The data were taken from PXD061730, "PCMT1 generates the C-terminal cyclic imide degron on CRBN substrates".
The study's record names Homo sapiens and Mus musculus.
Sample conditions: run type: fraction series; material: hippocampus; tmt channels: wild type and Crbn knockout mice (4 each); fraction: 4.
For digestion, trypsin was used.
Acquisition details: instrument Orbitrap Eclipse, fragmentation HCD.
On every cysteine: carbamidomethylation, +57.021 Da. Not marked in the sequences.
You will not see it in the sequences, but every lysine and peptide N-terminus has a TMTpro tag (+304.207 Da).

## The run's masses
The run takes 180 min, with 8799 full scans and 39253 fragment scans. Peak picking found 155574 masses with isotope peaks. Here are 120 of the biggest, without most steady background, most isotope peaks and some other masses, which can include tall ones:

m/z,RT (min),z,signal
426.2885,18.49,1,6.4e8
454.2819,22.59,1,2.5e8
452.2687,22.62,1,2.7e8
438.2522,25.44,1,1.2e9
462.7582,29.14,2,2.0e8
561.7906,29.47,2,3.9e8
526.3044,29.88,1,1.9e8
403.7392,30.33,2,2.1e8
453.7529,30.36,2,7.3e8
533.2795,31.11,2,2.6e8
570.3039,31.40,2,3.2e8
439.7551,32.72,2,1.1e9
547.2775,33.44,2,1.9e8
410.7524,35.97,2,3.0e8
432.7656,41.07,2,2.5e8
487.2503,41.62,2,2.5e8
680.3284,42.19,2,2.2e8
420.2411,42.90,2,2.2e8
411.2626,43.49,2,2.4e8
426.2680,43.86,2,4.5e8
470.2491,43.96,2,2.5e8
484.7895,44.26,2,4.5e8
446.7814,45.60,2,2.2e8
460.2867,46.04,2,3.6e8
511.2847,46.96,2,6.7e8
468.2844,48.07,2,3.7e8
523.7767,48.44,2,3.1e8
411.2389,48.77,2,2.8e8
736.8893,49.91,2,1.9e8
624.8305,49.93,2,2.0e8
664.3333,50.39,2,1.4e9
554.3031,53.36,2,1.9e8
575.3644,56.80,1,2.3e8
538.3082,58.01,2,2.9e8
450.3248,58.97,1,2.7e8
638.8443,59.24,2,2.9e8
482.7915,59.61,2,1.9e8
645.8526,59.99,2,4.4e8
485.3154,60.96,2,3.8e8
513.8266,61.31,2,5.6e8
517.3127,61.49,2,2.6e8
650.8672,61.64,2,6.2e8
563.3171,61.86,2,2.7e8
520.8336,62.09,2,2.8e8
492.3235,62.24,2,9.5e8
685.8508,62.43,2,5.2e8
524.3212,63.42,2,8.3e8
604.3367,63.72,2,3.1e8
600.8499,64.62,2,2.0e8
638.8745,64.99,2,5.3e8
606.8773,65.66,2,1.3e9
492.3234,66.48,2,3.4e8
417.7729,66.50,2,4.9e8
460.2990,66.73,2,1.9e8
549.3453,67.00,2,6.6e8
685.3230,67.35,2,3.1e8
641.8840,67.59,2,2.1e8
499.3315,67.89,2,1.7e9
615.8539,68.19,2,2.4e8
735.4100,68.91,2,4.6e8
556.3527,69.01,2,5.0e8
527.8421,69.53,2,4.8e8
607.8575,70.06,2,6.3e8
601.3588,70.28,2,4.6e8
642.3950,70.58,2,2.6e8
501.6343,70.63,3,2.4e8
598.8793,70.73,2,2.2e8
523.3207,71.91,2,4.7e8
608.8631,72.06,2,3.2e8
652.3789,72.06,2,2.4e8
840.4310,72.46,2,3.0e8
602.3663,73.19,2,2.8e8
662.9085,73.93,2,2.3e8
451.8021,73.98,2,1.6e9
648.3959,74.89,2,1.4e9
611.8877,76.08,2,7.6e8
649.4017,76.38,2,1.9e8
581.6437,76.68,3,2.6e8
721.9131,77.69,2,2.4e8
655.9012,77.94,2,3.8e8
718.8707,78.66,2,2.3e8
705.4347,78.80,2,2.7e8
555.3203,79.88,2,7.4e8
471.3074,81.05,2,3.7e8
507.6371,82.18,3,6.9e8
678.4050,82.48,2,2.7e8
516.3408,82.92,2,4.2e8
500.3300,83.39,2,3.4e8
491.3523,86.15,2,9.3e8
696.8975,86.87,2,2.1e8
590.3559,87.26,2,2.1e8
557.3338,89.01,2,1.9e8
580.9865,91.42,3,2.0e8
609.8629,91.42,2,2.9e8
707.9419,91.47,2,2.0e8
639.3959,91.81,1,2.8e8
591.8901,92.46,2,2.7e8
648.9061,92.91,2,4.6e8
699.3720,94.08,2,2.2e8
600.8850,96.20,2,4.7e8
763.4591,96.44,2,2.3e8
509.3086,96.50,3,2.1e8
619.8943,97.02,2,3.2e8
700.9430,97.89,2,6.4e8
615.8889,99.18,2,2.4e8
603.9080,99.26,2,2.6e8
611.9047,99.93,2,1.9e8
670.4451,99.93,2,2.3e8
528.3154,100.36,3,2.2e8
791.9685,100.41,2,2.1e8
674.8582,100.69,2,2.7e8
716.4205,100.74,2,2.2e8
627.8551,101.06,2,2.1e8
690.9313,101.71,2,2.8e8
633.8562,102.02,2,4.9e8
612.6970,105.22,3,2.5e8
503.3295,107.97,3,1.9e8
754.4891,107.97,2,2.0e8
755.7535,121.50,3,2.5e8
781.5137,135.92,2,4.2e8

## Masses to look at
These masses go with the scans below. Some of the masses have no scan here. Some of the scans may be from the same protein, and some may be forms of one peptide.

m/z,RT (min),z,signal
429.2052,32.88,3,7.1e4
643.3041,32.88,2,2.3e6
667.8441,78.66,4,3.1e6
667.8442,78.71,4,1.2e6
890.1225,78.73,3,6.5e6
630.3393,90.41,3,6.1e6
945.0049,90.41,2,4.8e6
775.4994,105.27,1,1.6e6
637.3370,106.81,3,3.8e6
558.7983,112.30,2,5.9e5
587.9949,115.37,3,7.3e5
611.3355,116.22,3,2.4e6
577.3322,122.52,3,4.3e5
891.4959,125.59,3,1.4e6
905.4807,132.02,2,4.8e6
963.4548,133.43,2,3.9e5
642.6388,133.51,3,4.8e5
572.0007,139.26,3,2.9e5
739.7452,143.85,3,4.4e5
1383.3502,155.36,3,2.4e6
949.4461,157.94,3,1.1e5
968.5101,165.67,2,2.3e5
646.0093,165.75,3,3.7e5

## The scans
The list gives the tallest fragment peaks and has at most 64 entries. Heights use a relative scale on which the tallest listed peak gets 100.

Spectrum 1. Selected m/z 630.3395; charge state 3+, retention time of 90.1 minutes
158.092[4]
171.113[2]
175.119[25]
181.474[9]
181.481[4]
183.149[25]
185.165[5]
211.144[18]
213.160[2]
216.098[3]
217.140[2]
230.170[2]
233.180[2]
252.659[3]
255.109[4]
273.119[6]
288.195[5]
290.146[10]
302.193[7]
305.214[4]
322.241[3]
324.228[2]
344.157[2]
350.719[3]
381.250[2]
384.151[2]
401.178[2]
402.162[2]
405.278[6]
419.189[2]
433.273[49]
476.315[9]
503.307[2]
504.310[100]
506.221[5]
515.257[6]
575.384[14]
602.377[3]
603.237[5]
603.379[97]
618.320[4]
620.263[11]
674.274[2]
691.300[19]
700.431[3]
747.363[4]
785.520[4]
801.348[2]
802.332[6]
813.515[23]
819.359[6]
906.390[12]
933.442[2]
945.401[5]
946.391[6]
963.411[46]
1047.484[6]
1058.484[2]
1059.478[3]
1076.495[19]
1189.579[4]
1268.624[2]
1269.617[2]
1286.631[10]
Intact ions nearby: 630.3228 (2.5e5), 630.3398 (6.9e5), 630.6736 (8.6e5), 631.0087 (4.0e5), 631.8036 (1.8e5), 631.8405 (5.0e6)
Labelled peaks:
- y1-NH3, 158.092
- int(AV), 171.113
- y1, 175.119
- int(PL-CO), 183.149
- int(PL), 211.144
- int(SQ), 216.098
- y2-NH3, 273.119
- y2, 290.146
- whole tag, 305.214
- int(PLI), 324.228
- int(GSQA), 344.157
- int(AVPL), 381.250
- y3-H2O, 401.178
- y3-NH3, 402.162
- a1, 405.278
- y3, 419.189
- b1, 433.273
- a2, 476.315
- b2, 504.310
- y4, 506.221
- a3, 575.384
- y5-NH3, 603.237
- b3, 603.379
- y5, 620.263
- y6-NH3, 674.274
- y6, 691.300
- b4, 700.431
- a5, 785.520
- y7-H2O, 801.348
- y7-NH3, 802.332
- b5, 813.515
- y7, 819.359
- y8, 906.390
- y9-H2O, 945.401
- y9-NH3, 946.391
- y9, 963.411
- y10-H2O, 1058.484
- y10-NH3, 1059.478
- y10, 1076.495
- y11, 1189.579
- y12-H2O, 1268.624
- y12-NH3, 1269.617
- y12, 1286.631
Peptide: QAVPLIGSQANSEDR
Chance of being right: 0.99

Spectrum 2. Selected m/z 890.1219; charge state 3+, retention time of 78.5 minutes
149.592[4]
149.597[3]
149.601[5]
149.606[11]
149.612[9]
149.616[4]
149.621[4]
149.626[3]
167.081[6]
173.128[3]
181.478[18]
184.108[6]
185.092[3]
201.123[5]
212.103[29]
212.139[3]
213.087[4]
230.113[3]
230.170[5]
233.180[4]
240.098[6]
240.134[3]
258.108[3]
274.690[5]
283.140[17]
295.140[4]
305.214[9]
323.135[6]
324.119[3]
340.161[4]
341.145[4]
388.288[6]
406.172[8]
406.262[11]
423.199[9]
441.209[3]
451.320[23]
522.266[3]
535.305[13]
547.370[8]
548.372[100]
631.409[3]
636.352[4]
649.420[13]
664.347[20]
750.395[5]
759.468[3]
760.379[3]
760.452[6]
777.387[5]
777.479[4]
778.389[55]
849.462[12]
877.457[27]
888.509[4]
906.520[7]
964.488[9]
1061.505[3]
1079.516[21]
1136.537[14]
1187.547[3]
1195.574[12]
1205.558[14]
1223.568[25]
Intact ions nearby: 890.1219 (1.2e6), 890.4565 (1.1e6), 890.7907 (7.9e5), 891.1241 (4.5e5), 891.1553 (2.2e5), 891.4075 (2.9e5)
Labelled peaks:
- int(SP-H2O), 167.081
- int(TV-CO), 173.128
- int(PN-CO), 184.108
- int(SP), 185.092
- int(TV), 201.123
- int(PN), 212.103
- int(QT), 230.113
- int(EQ-H2O), 240.098
- int(EQ), 258.108
- y2(2+), 274.690
- int(PNA), 283.140
- whole tag, 305.214
- int(PNAG), 340.161
- b1, 406.262
- int(PNAGT), 441.209
- y1, 451.320
- b2, 535.305
- y2, 548.372
- y3-H2O, 631.409
- a3, 636.352
- y3, 649.420
- b3, 664.347
- a4, 750.395
- y4-H2O, 759.468
- b4-H2O, 760.379
- y4-NH3, 760.452
- y4, 777.479
- b4, 778.389
- a5, 849.462
- b5, 877.457
- y5-H2O, 888.509
- y5, 906.520
- b6, 964.488
- b7-H2O, 1061.505
- b7, 1079.516
- b8, 1136.537
- a9, 1195.574
- b9-H2O, 1205.558
- b9, 1223.568
Peptide: TEENVSDGSPNAGTVEQTPK
Chance of being right: 0.99

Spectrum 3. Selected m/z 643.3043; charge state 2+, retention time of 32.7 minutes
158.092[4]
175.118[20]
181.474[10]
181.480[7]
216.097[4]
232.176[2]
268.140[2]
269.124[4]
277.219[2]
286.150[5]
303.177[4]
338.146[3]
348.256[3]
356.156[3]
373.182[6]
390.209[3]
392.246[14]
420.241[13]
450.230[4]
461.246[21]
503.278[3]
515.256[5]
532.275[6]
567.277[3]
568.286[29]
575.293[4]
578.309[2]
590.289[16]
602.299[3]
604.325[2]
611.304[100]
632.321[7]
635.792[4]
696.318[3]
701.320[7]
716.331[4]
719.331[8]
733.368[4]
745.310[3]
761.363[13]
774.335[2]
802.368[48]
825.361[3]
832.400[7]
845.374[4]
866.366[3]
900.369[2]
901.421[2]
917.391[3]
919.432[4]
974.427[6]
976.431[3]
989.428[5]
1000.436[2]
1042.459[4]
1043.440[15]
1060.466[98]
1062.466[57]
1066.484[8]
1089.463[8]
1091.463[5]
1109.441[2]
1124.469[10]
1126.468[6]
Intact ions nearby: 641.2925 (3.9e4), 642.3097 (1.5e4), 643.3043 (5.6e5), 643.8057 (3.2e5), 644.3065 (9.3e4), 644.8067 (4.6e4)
Labelled peaks:
- y1-NH3, 158.092
- y1, 175.118
- y2-NH3, 286.150
- y2, 303.177
- y3-NH3, 373.182
- y3, 390.209
- a1, 392.246
- b1, 420.241
- y4, 461.246
- b2-CH4SO, 503.278
- b2, 567.277
- y5, 590.289
- precursor-CH4SO(2+), 611.304
- b3-CH4SO, 632.321
- b3, 696.318
- y6-H2O, 701.320
- y6, 719.331
- b4-CH4SO, 761.363
- y7-CH4SO, 802.368
- b4, 825.361
- b5-CH4SO, 832.400
- y7, 866.366
- b6-CH4SO, 919.432
Peptide: DM[+15.9949]EEASQR
Chance of being right: 0.99

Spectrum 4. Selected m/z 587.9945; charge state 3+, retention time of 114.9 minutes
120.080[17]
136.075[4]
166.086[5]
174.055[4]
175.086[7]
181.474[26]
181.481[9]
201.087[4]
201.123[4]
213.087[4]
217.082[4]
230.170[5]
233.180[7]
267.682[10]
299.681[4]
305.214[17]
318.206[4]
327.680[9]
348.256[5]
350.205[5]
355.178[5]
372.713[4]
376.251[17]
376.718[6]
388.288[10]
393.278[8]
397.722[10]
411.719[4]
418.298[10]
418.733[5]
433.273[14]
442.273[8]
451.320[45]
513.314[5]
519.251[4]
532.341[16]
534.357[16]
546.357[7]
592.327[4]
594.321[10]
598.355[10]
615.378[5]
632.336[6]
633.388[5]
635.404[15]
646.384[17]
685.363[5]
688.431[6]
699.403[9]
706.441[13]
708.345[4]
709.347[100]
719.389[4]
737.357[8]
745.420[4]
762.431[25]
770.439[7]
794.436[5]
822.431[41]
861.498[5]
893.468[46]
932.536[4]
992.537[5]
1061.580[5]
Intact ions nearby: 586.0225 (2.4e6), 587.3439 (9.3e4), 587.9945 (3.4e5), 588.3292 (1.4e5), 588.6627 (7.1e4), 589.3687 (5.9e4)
Labelled peaks:
- y2-CH4SO(2+), 267.682
- y2(2+), 299.681
- whole tag, 305.214
- y3-CH4SO(2+), 318.206
- a1, 348.256
- y3(2+), 350.205
- b1, 376.251
- y4-H2O(2+), 376.718
- y1, 451.320
- y2-CH4SO, 534.357
- b2, 594.321
- y2, 598.355
- y3-CH4SO, 635.404
- y3, 699.403
- y4-CH4SO, 706.441
- b3, 709.347
- y4, 770.439
- a4, 794.436
- b4, 822.431
- b5, 893.468
- b6, 992.537
Peptide: AW[+31.9898]DIAVATM[+15.9949]K
Chance of being right: 0.90

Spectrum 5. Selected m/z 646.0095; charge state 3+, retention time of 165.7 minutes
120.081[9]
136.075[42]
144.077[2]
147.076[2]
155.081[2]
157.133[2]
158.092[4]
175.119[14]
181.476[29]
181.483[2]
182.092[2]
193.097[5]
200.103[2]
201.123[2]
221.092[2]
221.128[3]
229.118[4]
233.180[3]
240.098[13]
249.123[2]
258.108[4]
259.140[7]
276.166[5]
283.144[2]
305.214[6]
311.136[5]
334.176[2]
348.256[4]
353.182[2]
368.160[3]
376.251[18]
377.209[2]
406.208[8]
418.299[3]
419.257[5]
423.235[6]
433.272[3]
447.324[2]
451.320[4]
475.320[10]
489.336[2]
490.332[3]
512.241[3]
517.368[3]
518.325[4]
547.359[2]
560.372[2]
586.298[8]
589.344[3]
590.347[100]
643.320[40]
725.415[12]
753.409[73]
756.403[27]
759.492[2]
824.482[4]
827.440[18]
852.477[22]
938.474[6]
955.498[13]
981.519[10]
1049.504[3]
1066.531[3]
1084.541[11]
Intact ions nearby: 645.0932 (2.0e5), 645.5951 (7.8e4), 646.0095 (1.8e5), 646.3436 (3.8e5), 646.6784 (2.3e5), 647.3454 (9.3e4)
Labelled peaks:
- F immonium, 120.081
- Y immonium, 136.075
- y1-NH3, 158.092
- y1, 175.119
- int(GY-CO), 193.097
- int(QA), 200.103
- int(VE-CO), 201.123
- int(GY), 221.092
- int(FT-CO), 221.128
- int(VE), 229.118
- int(EQ-H2O), 240.098
- int(FT), 249.123
- int(EQ), 258.108
- y2-NH3, 259.140
- y2, 276.166
- whole tag, 305.214
- int(LGY), 334.176
- a1, 348.256
- int(GYF), 368.160
- b1, 376.251
- y3-NH3, 406.208
- y3, 423.235
- a2, 447.324
- b2, 475.320
- y4, 586.298
- b3, 590.347
- y5, 643.320
- a4, 725.415
- b4, 753.409
- y6, 756.403
- a5, 824.482
- y7, 827.440
- b5, 852.477
- y8-NH3, 938.474
- y8, 955.498
- b6, 981.519
- y9-H2O, 1066.531
- y9, 1084.541
Peptide: AVDYVEQALGYFTR
Chance of being right: 0.99

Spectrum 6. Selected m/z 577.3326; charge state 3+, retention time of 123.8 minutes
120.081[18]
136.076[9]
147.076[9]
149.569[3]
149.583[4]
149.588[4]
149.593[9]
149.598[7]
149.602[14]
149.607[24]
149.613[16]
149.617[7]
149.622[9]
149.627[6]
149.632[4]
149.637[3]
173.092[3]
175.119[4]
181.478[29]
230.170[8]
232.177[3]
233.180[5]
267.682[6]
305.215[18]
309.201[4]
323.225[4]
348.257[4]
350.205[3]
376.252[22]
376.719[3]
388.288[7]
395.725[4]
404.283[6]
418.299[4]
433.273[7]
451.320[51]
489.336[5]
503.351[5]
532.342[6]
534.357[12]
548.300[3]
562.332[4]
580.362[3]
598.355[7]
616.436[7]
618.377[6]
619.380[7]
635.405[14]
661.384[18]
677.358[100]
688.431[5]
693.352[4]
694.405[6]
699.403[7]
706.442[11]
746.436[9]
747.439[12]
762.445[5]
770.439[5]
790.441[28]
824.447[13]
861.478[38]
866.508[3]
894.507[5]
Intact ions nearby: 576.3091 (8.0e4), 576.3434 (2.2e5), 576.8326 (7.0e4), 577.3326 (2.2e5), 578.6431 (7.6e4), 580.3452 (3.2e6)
Against scan 4, the neutral mass is about 31.99 Da lighter. Recurring here: scan 4's b1, y1, y2, y3, y3(2+) and y4. Moved by the same mass: that scan's b2 to 562.332, b3 to 677.358, b4 to 790.441, b5 to 861.478.
Labelled peaks:
- whole tag, 305.215
- a1, 348.257
- y3(2+), 350.205
- b1, 376.252
- y4-H2O(2+), 376.719
- y1, 451.320
- y2-CH4SO, 534.357
- b2, 562.332
- y2, 598.355
- y3-CH4SO, 635.405
- b3, 677.358
- y3, 699.403
- y4-CH4SO, 706.442
- a4, 762.445
- y4, 770.439
- b4, 790.441
- b5, 861.478
Peptide: AWDIAVATM[+15.9949]K
Chance of being right: 0.99

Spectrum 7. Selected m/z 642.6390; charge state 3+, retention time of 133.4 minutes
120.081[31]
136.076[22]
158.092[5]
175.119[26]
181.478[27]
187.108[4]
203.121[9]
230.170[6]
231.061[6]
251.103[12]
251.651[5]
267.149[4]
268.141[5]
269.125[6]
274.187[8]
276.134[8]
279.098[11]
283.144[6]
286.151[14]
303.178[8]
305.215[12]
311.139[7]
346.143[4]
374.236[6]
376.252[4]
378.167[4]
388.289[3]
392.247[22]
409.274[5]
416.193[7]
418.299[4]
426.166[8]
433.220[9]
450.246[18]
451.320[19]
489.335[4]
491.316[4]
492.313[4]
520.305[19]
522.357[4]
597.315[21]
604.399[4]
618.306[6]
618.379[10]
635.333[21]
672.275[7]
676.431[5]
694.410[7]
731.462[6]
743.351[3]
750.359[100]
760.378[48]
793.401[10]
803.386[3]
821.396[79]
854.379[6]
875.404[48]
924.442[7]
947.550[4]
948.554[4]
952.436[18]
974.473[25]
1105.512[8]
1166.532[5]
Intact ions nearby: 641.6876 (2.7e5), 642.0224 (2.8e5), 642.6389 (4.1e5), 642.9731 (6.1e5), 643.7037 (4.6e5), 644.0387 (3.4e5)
Labelled peaks:
- F immonium, 120.081
- Y immonium, 136.076
- y1-NH3, 158.092
- y1, 175.119
- int(DD), 231.061
- int(DY-CO), 251.103
- int(FQ), 276.134
- int(DY), 279.098
- int(YF-CO), 283.144
- y2-NH3, 286.151
- y2, 303.178
- whole tag, 305.215
- int(YF), 311.139
- int(MVD), 346.143
- int(VDY), 378.167
- b1, 392.247
- int(DYF), 426.166
- y3-NH3, 433.220
- y3, 450.246
- a2, 492.313
- b2, 520.305
- y4, 597.315
- b3-NH3, 618.306
- b3, 635.333
- y5-NH3, 743.351
- b4, 750.359
- y5, 760.378
- a5, 793.401
- b5-H2O, 803.386
- b5, 821.396
- y6, 875.404
- a6, 924.442
- b6, 952.436
- y7, 974.473
- y8, 1105.512
- b8, 1166.532
Peptide: SQDDAMVDYFFQR
Chance of being right: 0.99

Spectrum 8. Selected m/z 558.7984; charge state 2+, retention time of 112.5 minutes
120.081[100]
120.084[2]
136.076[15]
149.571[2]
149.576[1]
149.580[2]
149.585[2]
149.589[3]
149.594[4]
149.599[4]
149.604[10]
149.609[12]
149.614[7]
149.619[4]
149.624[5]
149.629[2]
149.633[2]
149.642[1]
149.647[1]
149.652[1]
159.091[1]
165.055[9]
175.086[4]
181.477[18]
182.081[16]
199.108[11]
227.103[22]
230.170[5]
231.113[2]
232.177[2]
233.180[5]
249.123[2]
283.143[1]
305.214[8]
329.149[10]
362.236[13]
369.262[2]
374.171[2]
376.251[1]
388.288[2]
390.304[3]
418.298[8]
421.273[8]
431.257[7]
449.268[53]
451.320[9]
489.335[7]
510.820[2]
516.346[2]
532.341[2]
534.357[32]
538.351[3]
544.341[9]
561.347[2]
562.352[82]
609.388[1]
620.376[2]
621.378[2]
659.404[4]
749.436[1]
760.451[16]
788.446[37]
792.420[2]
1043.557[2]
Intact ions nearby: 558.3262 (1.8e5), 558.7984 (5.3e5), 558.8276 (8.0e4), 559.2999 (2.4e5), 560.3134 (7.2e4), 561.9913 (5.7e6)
Labelled peaks:
- F immonium, 120.081
- Y immonium, 136.076
- y1, 182.081
- int(PE-CO), 199.108
- int(PE), 227.103
- whole tag, 305.214
- y2, 329.149
- b1, 362.236
- int(PEF), 374.171
- a2, 421.273
- b2-H2O, 431.257
- b2, 449.268
- a3, 534.357
- b3-H2O, 544.341
- b3, 562.352
- b4, 659.404
- a5, 760.451
- b5, 788.446
Peptide: GSLPEFY
Chance of being right: 0.98

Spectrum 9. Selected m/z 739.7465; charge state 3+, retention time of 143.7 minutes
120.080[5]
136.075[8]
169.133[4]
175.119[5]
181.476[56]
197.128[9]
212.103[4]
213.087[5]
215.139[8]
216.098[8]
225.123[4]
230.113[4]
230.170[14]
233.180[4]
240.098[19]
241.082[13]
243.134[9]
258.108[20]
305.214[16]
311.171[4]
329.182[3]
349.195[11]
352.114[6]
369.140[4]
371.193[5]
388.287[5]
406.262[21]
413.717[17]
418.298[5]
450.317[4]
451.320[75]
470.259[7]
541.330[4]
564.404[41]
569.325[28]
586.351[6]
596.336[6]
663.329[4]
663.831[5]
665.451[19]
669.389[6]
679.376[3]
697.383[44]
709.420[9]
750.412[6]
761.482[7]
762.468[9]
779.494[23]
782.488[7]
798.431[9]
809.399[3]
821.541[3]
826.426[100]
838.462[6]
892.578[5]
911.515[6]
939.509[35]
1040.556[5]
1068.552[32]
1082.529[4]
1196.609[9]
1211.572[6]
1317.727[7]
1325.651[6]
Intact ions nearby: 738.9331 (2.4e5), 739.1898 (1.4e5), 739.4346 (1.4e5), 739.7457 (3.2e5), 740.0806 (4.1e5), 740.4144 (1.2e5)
Labelled peaks:
- Y immonium, 136.075
- int(TL-H2O), 197.128
- int(TL), 215.139
- int(NT), 216.098
- int(EL-H2O), 225.123
- int(QE-CO), 230.113
- int(QE-H2O), 240.098
- int(EL), 243.134
- int(QE), 258.108
- whole tag, 305.214
- int(INT-H2O), 311.171
- int(INT), 329.182
- int(QEL), 371.193
- b1, 406.262
- y1, 451.320
- a2, 541.330
- y2, 564.404
- b2, 569.325
- y3, 665.451
- a3, 669.389
- b3-H2O, 679.376
- b3, 697.383
- y4-H2O, 761.482
- y4-NH3, 762.468
- y4, 779.494
- a4, 798.431
- b4-NH3, 809.399
- b4, 826.426
- y5, 892.578
- a5, 911.515
- b5, 939.509
- a6, 1040.556
- b6, 1068.552
- b7, 1196.609
- b8, 1325.651
Peptide: TYQELEQEINTLK
Chance of being right: 0.99

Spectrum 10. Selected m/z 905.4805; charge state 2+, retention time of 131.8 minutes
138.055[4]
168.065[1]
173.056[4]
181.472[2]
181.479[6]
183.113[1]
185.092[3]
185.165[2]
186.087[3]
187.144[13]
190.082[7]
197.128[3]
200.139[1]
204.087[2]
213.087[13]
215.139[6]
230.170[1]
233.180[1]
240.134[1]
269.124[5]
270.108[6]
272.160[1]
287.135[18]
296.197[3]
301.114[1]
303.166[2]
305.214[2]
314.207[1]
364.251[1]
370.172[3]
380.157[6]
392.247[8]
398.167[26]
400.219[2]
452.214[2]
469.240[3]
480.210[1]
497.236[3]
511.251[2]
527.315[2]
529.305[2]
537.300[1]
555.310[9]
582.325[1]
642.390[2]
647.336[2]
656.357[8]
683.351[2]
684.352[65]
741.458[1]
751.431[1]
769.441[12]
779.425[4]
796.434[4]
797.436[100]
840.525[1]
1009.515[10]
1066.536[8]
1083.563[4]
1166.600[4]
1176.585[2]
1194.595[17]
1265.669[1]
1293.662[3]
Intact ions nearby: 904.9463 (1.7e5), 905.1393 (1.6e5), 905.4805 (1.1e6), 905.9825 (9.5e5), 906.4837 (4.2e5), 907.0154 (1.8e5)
Labelled peaks: none made
Peptide: unassigned

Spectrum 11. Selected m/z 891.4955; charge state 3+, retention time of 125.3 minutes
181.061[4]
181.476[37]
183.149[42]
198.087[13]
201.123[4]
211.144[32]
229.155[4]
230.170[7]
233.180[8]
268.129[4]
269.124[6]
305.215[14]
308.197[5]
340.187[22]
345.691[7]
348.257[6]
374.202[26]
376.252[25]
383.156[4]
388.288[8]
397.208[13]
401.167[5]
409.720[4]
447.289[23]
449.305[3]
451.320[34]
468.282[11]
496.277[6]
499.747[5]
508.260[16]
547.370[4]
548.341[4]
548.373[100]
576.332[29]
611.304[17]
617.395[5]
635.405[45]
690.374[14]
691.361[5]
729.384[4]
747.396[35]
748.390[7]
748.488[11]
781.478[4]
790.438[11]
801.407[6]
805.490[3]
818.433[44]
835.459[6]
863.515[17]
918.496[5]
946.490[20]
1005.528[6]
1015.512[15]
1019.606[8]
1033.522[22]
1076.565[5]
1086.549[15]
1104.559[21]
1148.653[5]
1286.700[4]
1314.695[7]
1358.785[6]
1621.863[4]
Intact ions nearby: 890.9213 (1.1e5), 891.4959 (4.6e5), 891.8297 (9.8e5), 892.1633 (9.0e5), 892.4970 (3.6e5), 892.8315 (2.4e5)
Labelled peaks:
- int(PL-CO), 183.149
- int(IS), 201.123
- int(PL), 211.144
- whole tag, 305.215
- int(PLP), 308.197
- int(PLE), 340.187
- a1, 348.257
- b1, 376.252
- int(PLEG), 397.208
- int(EGVD), 401.167
- b2, 447.289
- y1, 451.320
- int(PLEGV), 496.277
- a3, 548.341
- y2, 548.373
- b3, 576.332
- int(PLEGVD), 611.304
- y3-H2O, 617.395
- y3, 635.405
- b4, 690.374
- b5-H2O, 729.384
- b5, 747.396
- y4, 748.488
- a6, 790.438
- b6-NH3, 801.407
- b6, 818.433
- y5, 863.515
- a7, 918.496
- b7, 946.490
- a8, 1005.528
- b8-H2O, 1015.512
- y7, 1019.606
- b8, 1033.522
- a9, 1076.565
- b9-H2O, 1086.549
- b9, 1104.559
- y8, 1148.653
- a11, 1286.700
- b11, 1314.695
- y10, 1358.785
Peptide: AAENGAQSAPLPLEGVDISPK
Chance of being right: 0.99

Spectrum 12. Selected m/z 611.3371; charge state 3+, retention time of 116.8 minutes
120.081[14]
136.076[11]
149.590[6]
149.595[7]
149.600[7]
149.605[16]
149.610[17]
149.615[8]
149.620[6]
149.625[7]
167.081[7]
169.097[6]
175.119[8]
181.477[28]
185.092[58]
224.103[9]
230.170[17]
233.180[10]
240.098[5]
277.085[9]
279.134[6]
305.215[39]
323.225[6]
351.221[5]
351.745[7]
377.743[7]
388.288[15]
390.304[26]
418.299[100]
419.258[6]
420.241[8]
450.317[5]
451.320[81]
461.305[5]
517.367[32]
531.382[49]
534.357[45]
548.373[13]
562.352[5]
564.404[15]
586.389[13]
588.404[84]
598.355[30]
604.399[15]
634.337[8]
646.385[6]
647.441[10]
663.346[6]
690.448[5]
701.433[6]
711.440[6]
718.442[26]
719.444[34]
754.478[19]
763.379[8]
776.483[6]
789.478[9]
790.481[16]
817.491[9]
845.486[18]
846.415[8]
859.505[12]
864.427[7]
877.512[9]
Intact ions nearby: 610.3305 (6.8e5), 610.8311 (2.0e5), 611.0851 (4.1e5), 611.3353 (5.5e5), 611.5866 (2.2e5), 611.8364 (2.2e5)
Labelled peaks:
- whole tag, 305.215
- a1, 390.304
- b1, 418.299
- y1, 451.320
- b2, 531.382
- y2-CH4SO, 534.357
- b3, 588.404
- y2, 598.355
- y3-CH4SO, 647.441
- y3, 711.440
- y4-CH4SO, 776.483
- a5, 817.491
- b5, 845.486
Peptide: LLGPCM[+15.9949]EIM[+15.9949]K
Chance of being right: 0.99

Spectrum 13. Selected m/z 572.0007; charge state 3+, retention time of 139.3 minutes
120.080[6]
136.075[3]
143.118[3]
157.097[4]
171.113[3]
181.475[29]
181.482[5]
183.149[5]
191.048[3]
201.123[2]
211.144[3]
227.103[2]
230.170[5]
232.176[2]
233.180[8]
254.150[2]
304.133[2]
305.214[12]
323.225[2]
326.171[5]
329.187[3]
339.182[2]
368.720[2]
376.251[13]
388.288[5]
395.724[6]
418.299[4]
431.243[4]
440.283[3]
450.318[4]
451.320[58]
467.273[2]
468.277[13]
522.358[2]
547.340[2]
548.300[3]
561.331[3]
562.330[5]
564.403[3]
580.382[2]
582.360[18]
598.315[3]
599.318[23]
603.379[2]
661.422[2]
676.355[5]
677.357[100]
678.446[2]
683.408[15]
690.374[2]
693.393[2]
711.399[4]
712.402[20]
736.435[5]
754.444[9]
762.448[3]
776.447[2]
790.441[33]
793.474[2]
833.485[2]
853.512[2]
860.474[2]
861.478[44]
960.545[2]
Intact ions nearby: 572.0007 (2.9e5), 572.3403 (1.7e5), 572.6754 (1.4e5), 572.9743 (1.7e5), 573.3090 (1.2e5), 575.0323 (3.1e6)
Compared with scan 6, this peptide measures about 16.00 Da lighter. The peaks in common include that scan's b1, b2, b3, b4, b5 and y1. Moved by the same mass: scan 6's y2 to 582.360, y3 to 683.408, y4 to 754.444.
Labelled peaks:
- int(AV-CO), 143.118
- int(AV), 171.113
- int(ATM), 304.133
- whole tag, 305.214
- y4-H2O(2+), 368.720
- b1, 376.251
- y1, 451.320
- b2, 562.330
- y2, 582.360
- b3, 677.357
- y3, 683.408
- y4-H2O, 736.435
- y4, 754.444
- a4, 762.448
- b4, 790.441
- a5, 833.485
- y5, 853.512
- b5, 861.478
- b6, 960.545
Peptide: AWDIAVATMK
Chance of being right: 0.99

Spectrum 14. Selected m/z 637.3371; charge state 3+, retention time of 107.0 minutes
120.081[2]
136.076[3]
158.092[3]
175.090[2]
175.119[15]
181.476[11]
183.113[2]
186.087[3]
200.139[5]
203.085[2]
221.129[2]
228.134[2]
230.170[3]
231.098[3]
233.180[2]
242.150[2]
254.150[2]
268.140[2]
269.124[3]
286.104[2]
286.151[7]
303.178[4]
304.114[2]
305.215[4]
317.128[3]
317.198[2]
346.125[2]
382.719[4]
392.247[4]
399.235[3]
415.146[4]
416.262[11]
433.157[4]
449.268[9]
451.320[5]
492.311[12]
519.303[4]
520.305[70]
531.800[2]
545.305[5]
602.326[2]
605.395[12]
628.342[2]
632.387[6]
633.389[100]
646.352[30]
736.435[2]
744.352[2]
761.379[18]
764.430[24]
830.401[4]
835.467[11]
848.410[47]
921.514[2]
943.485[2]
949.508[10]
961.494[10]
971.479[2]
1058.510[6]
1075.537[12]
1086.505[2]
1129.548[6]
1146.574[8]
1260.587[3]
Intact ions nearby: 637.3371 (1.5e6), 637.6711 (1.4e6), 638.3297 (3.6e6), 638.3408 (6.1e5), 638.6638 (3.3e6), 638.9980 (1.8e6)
Labelled peaks:
- y1-NH3, 158.092
- int(MA-CO), 175.090
- y1, 175.119
- int(AN), 186.087
- int(NL-CO), 200.139
- int(MA), 203.085
- int(NL), 228.134
- int(TE), 231.098
- int(IQ), 242.150
- int(SDT-H2O), 286.104
- y2-NH3, 286.151
- y2, 303.178
- int(SDT), 304.114
- whole tag, 305.215
- int(MAN), 317.128
- int(DTE), 346.125
- b1, 392.247
- y3-NH3, 399.235
- y3, 416.262
- int(SDTE), 433.157
- b2, 449.268
- a3, 492.311
- b3, 520.305
- y4, 545.305
- a4, 605.395
- y5-H2O, 628.342
- b4, 633.389
- y5, 646.352
- a5, 736.435
- y6-NH3, 744.352
- y6, 761.379
- b5, 764.430
- y7-H2O, 830.401
- b6, 835.467
- y7, 848.410
- a7, 921.514
- y8-H2O, 943.485
- b7, 949.508
- y8, 961.494
- y9-NH3, 1058.510
- y9, 1075.537
- y10-NH3, 1129.548
- y10, 1146.574
- y11-NH3, 1260.587
Peptide: SGAIMANLSDTEIQR
Chance of being right: 0.99

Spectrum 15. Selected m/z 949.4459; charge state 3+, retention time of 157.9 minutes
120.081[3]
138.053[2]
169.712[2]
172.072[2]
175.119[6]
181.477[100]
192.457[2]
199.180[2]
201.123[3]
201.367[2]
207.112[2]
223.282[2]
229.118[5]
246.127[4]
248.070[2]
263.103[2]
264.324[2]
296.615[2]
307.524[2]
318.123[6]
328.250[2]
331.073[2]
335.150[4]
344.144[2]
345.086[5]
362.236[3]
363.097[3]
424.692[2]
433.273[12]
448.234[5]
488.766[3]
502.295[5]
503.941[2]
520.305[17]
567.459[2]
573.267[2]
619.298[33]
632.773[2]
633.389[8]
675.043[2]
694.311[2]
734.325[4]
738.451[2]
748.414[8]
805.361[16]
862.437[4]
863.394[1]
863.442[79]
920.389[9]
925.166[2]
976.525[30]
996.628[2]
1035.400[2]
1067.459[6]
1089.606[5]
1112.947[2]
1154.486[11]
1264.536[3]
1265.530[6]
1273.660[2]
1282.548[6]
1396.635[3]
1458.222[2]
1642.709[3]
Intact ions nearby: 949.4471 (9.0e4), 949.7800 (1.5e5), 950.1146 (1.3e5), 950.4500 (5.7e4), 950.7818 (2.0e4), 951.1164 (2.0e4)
Labelled peaks:
- F immonium, 120.081
- int(GN), 172.072
- y1, 175.119
- int(SL), 201.123
- int(LD), 229.118
- int(SC), 248.070
- int(FD), 263.103
- y2-NH3, 318.123
- y2, 335.150
- int(LDD), 344.144
- int(DSC-H2O), 345.086
- b1, 362.236
- int(DSC), 363.097
- b2, 433.273
- y3, 448.234
- b3-H2O, 502.295
- b3, 520.305
- y5, 619.298
- y11-H2O(2+), 632.773
- b4, 633.389
- y6, 734.325
- b5, 748.414
- y7, 805.361
- b6, 863.442
- y8, 920.389
- b7, 976.525
- y9, 1067.459
- b8, 1089.606
- y10, 1154.486
- y11-H2O, 1264.536
- y11-NH3, 1265.530
- b10-H2O, 1273.660
- y11, 1282.548
- y14, 1642.709
Peptide: GASLDDLIDSCIQSFDADGNLCR
Chance of being right: 0.99

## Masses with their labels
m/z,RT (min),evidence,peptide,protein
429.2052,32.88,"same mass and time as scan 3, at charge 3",DM[+15.9949]EEASQR,Cdkn1b
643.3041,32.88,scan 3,DM[+15.9949]EEASQR,Cdkn1b
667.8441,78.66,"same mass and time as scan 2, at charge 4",TEENVSDGSPNAGTVEQTPK,Cdkn1b
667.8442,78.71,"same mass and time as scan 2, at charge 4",TEENVSDGSPNAGTVEQTPK,Cdkn1b
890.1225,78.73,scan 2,TEENVSDGSPNAGTVEQTPK,Cdkn1b
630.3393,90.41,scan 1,QAVPLIGSQANSEDR,Cdkn1b
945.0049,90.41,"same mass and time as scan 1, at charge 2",QAVPLIGSQANSEDR,Cdkn1b
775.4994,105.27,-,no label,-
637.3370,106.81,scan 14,SGAIMANLSDTEIQR,Ppfia3
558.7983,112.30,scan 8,GSLPEFY,Cdkn1b
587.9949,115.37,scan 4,AW[+31.9898]DIAVATM[+15.9949]K,Fkbp4
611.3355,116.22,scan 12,LLGPCM[+15.9949]EIM[+15.9949]K,Prkar2b
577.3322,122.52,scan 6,AWDIAVATM[+15.9949]K,Fkbp4
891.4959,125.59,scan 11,AAENGAQSAPLPLEGVDISPK,Fkbp4
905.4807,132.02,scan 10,no label,-
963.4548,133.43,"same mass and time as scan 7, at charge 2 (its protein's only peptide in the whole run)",SQDDAMVDYFFQR,Pum1 (rests on one peptide)
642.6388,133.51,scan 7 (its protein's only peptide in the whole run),SQDDAMVDYFFQR,Pum1 (rests on one peptide)
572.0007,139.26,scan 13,AWDIAVATMK,Fkbp4
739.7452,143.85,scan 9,TYQELEQEINTLK,Rasgrp1
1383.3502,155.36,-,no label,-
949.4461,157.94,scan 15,GASLDDLIDSCIQSFDADGNLCR,Rasgrp1
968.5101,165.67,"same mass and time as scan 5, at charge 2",AVDYVEQALGYFTR,Skic3
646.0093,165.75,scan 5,AVDYVEQALGYFTR,Skic3

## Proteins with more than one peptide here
- Scans 1, 2, 3 and 8: 4 peptides of Cyclin-dependent kinase inhibitor 1B (Cdkn1b, P46414). These scans cover residues 51-58, 82-88, 114-128 and 170-189 of its 197 residues.
- Scans 4, 6, 11 and 13: 2 peptides of Peptidyl-prolyl cis-trans isomerase FKBP4 (Fkbp4, P30416). These scans cover residues 8-28 and 89-98 of its 458 residues.
- Scans 9 and 15: 2 peptides of RAS guanyl-releasing protein 1 (Rasgrp1, Q9Z1S3). These scans cover residues 59-81 and 745-757 of its 795 residues.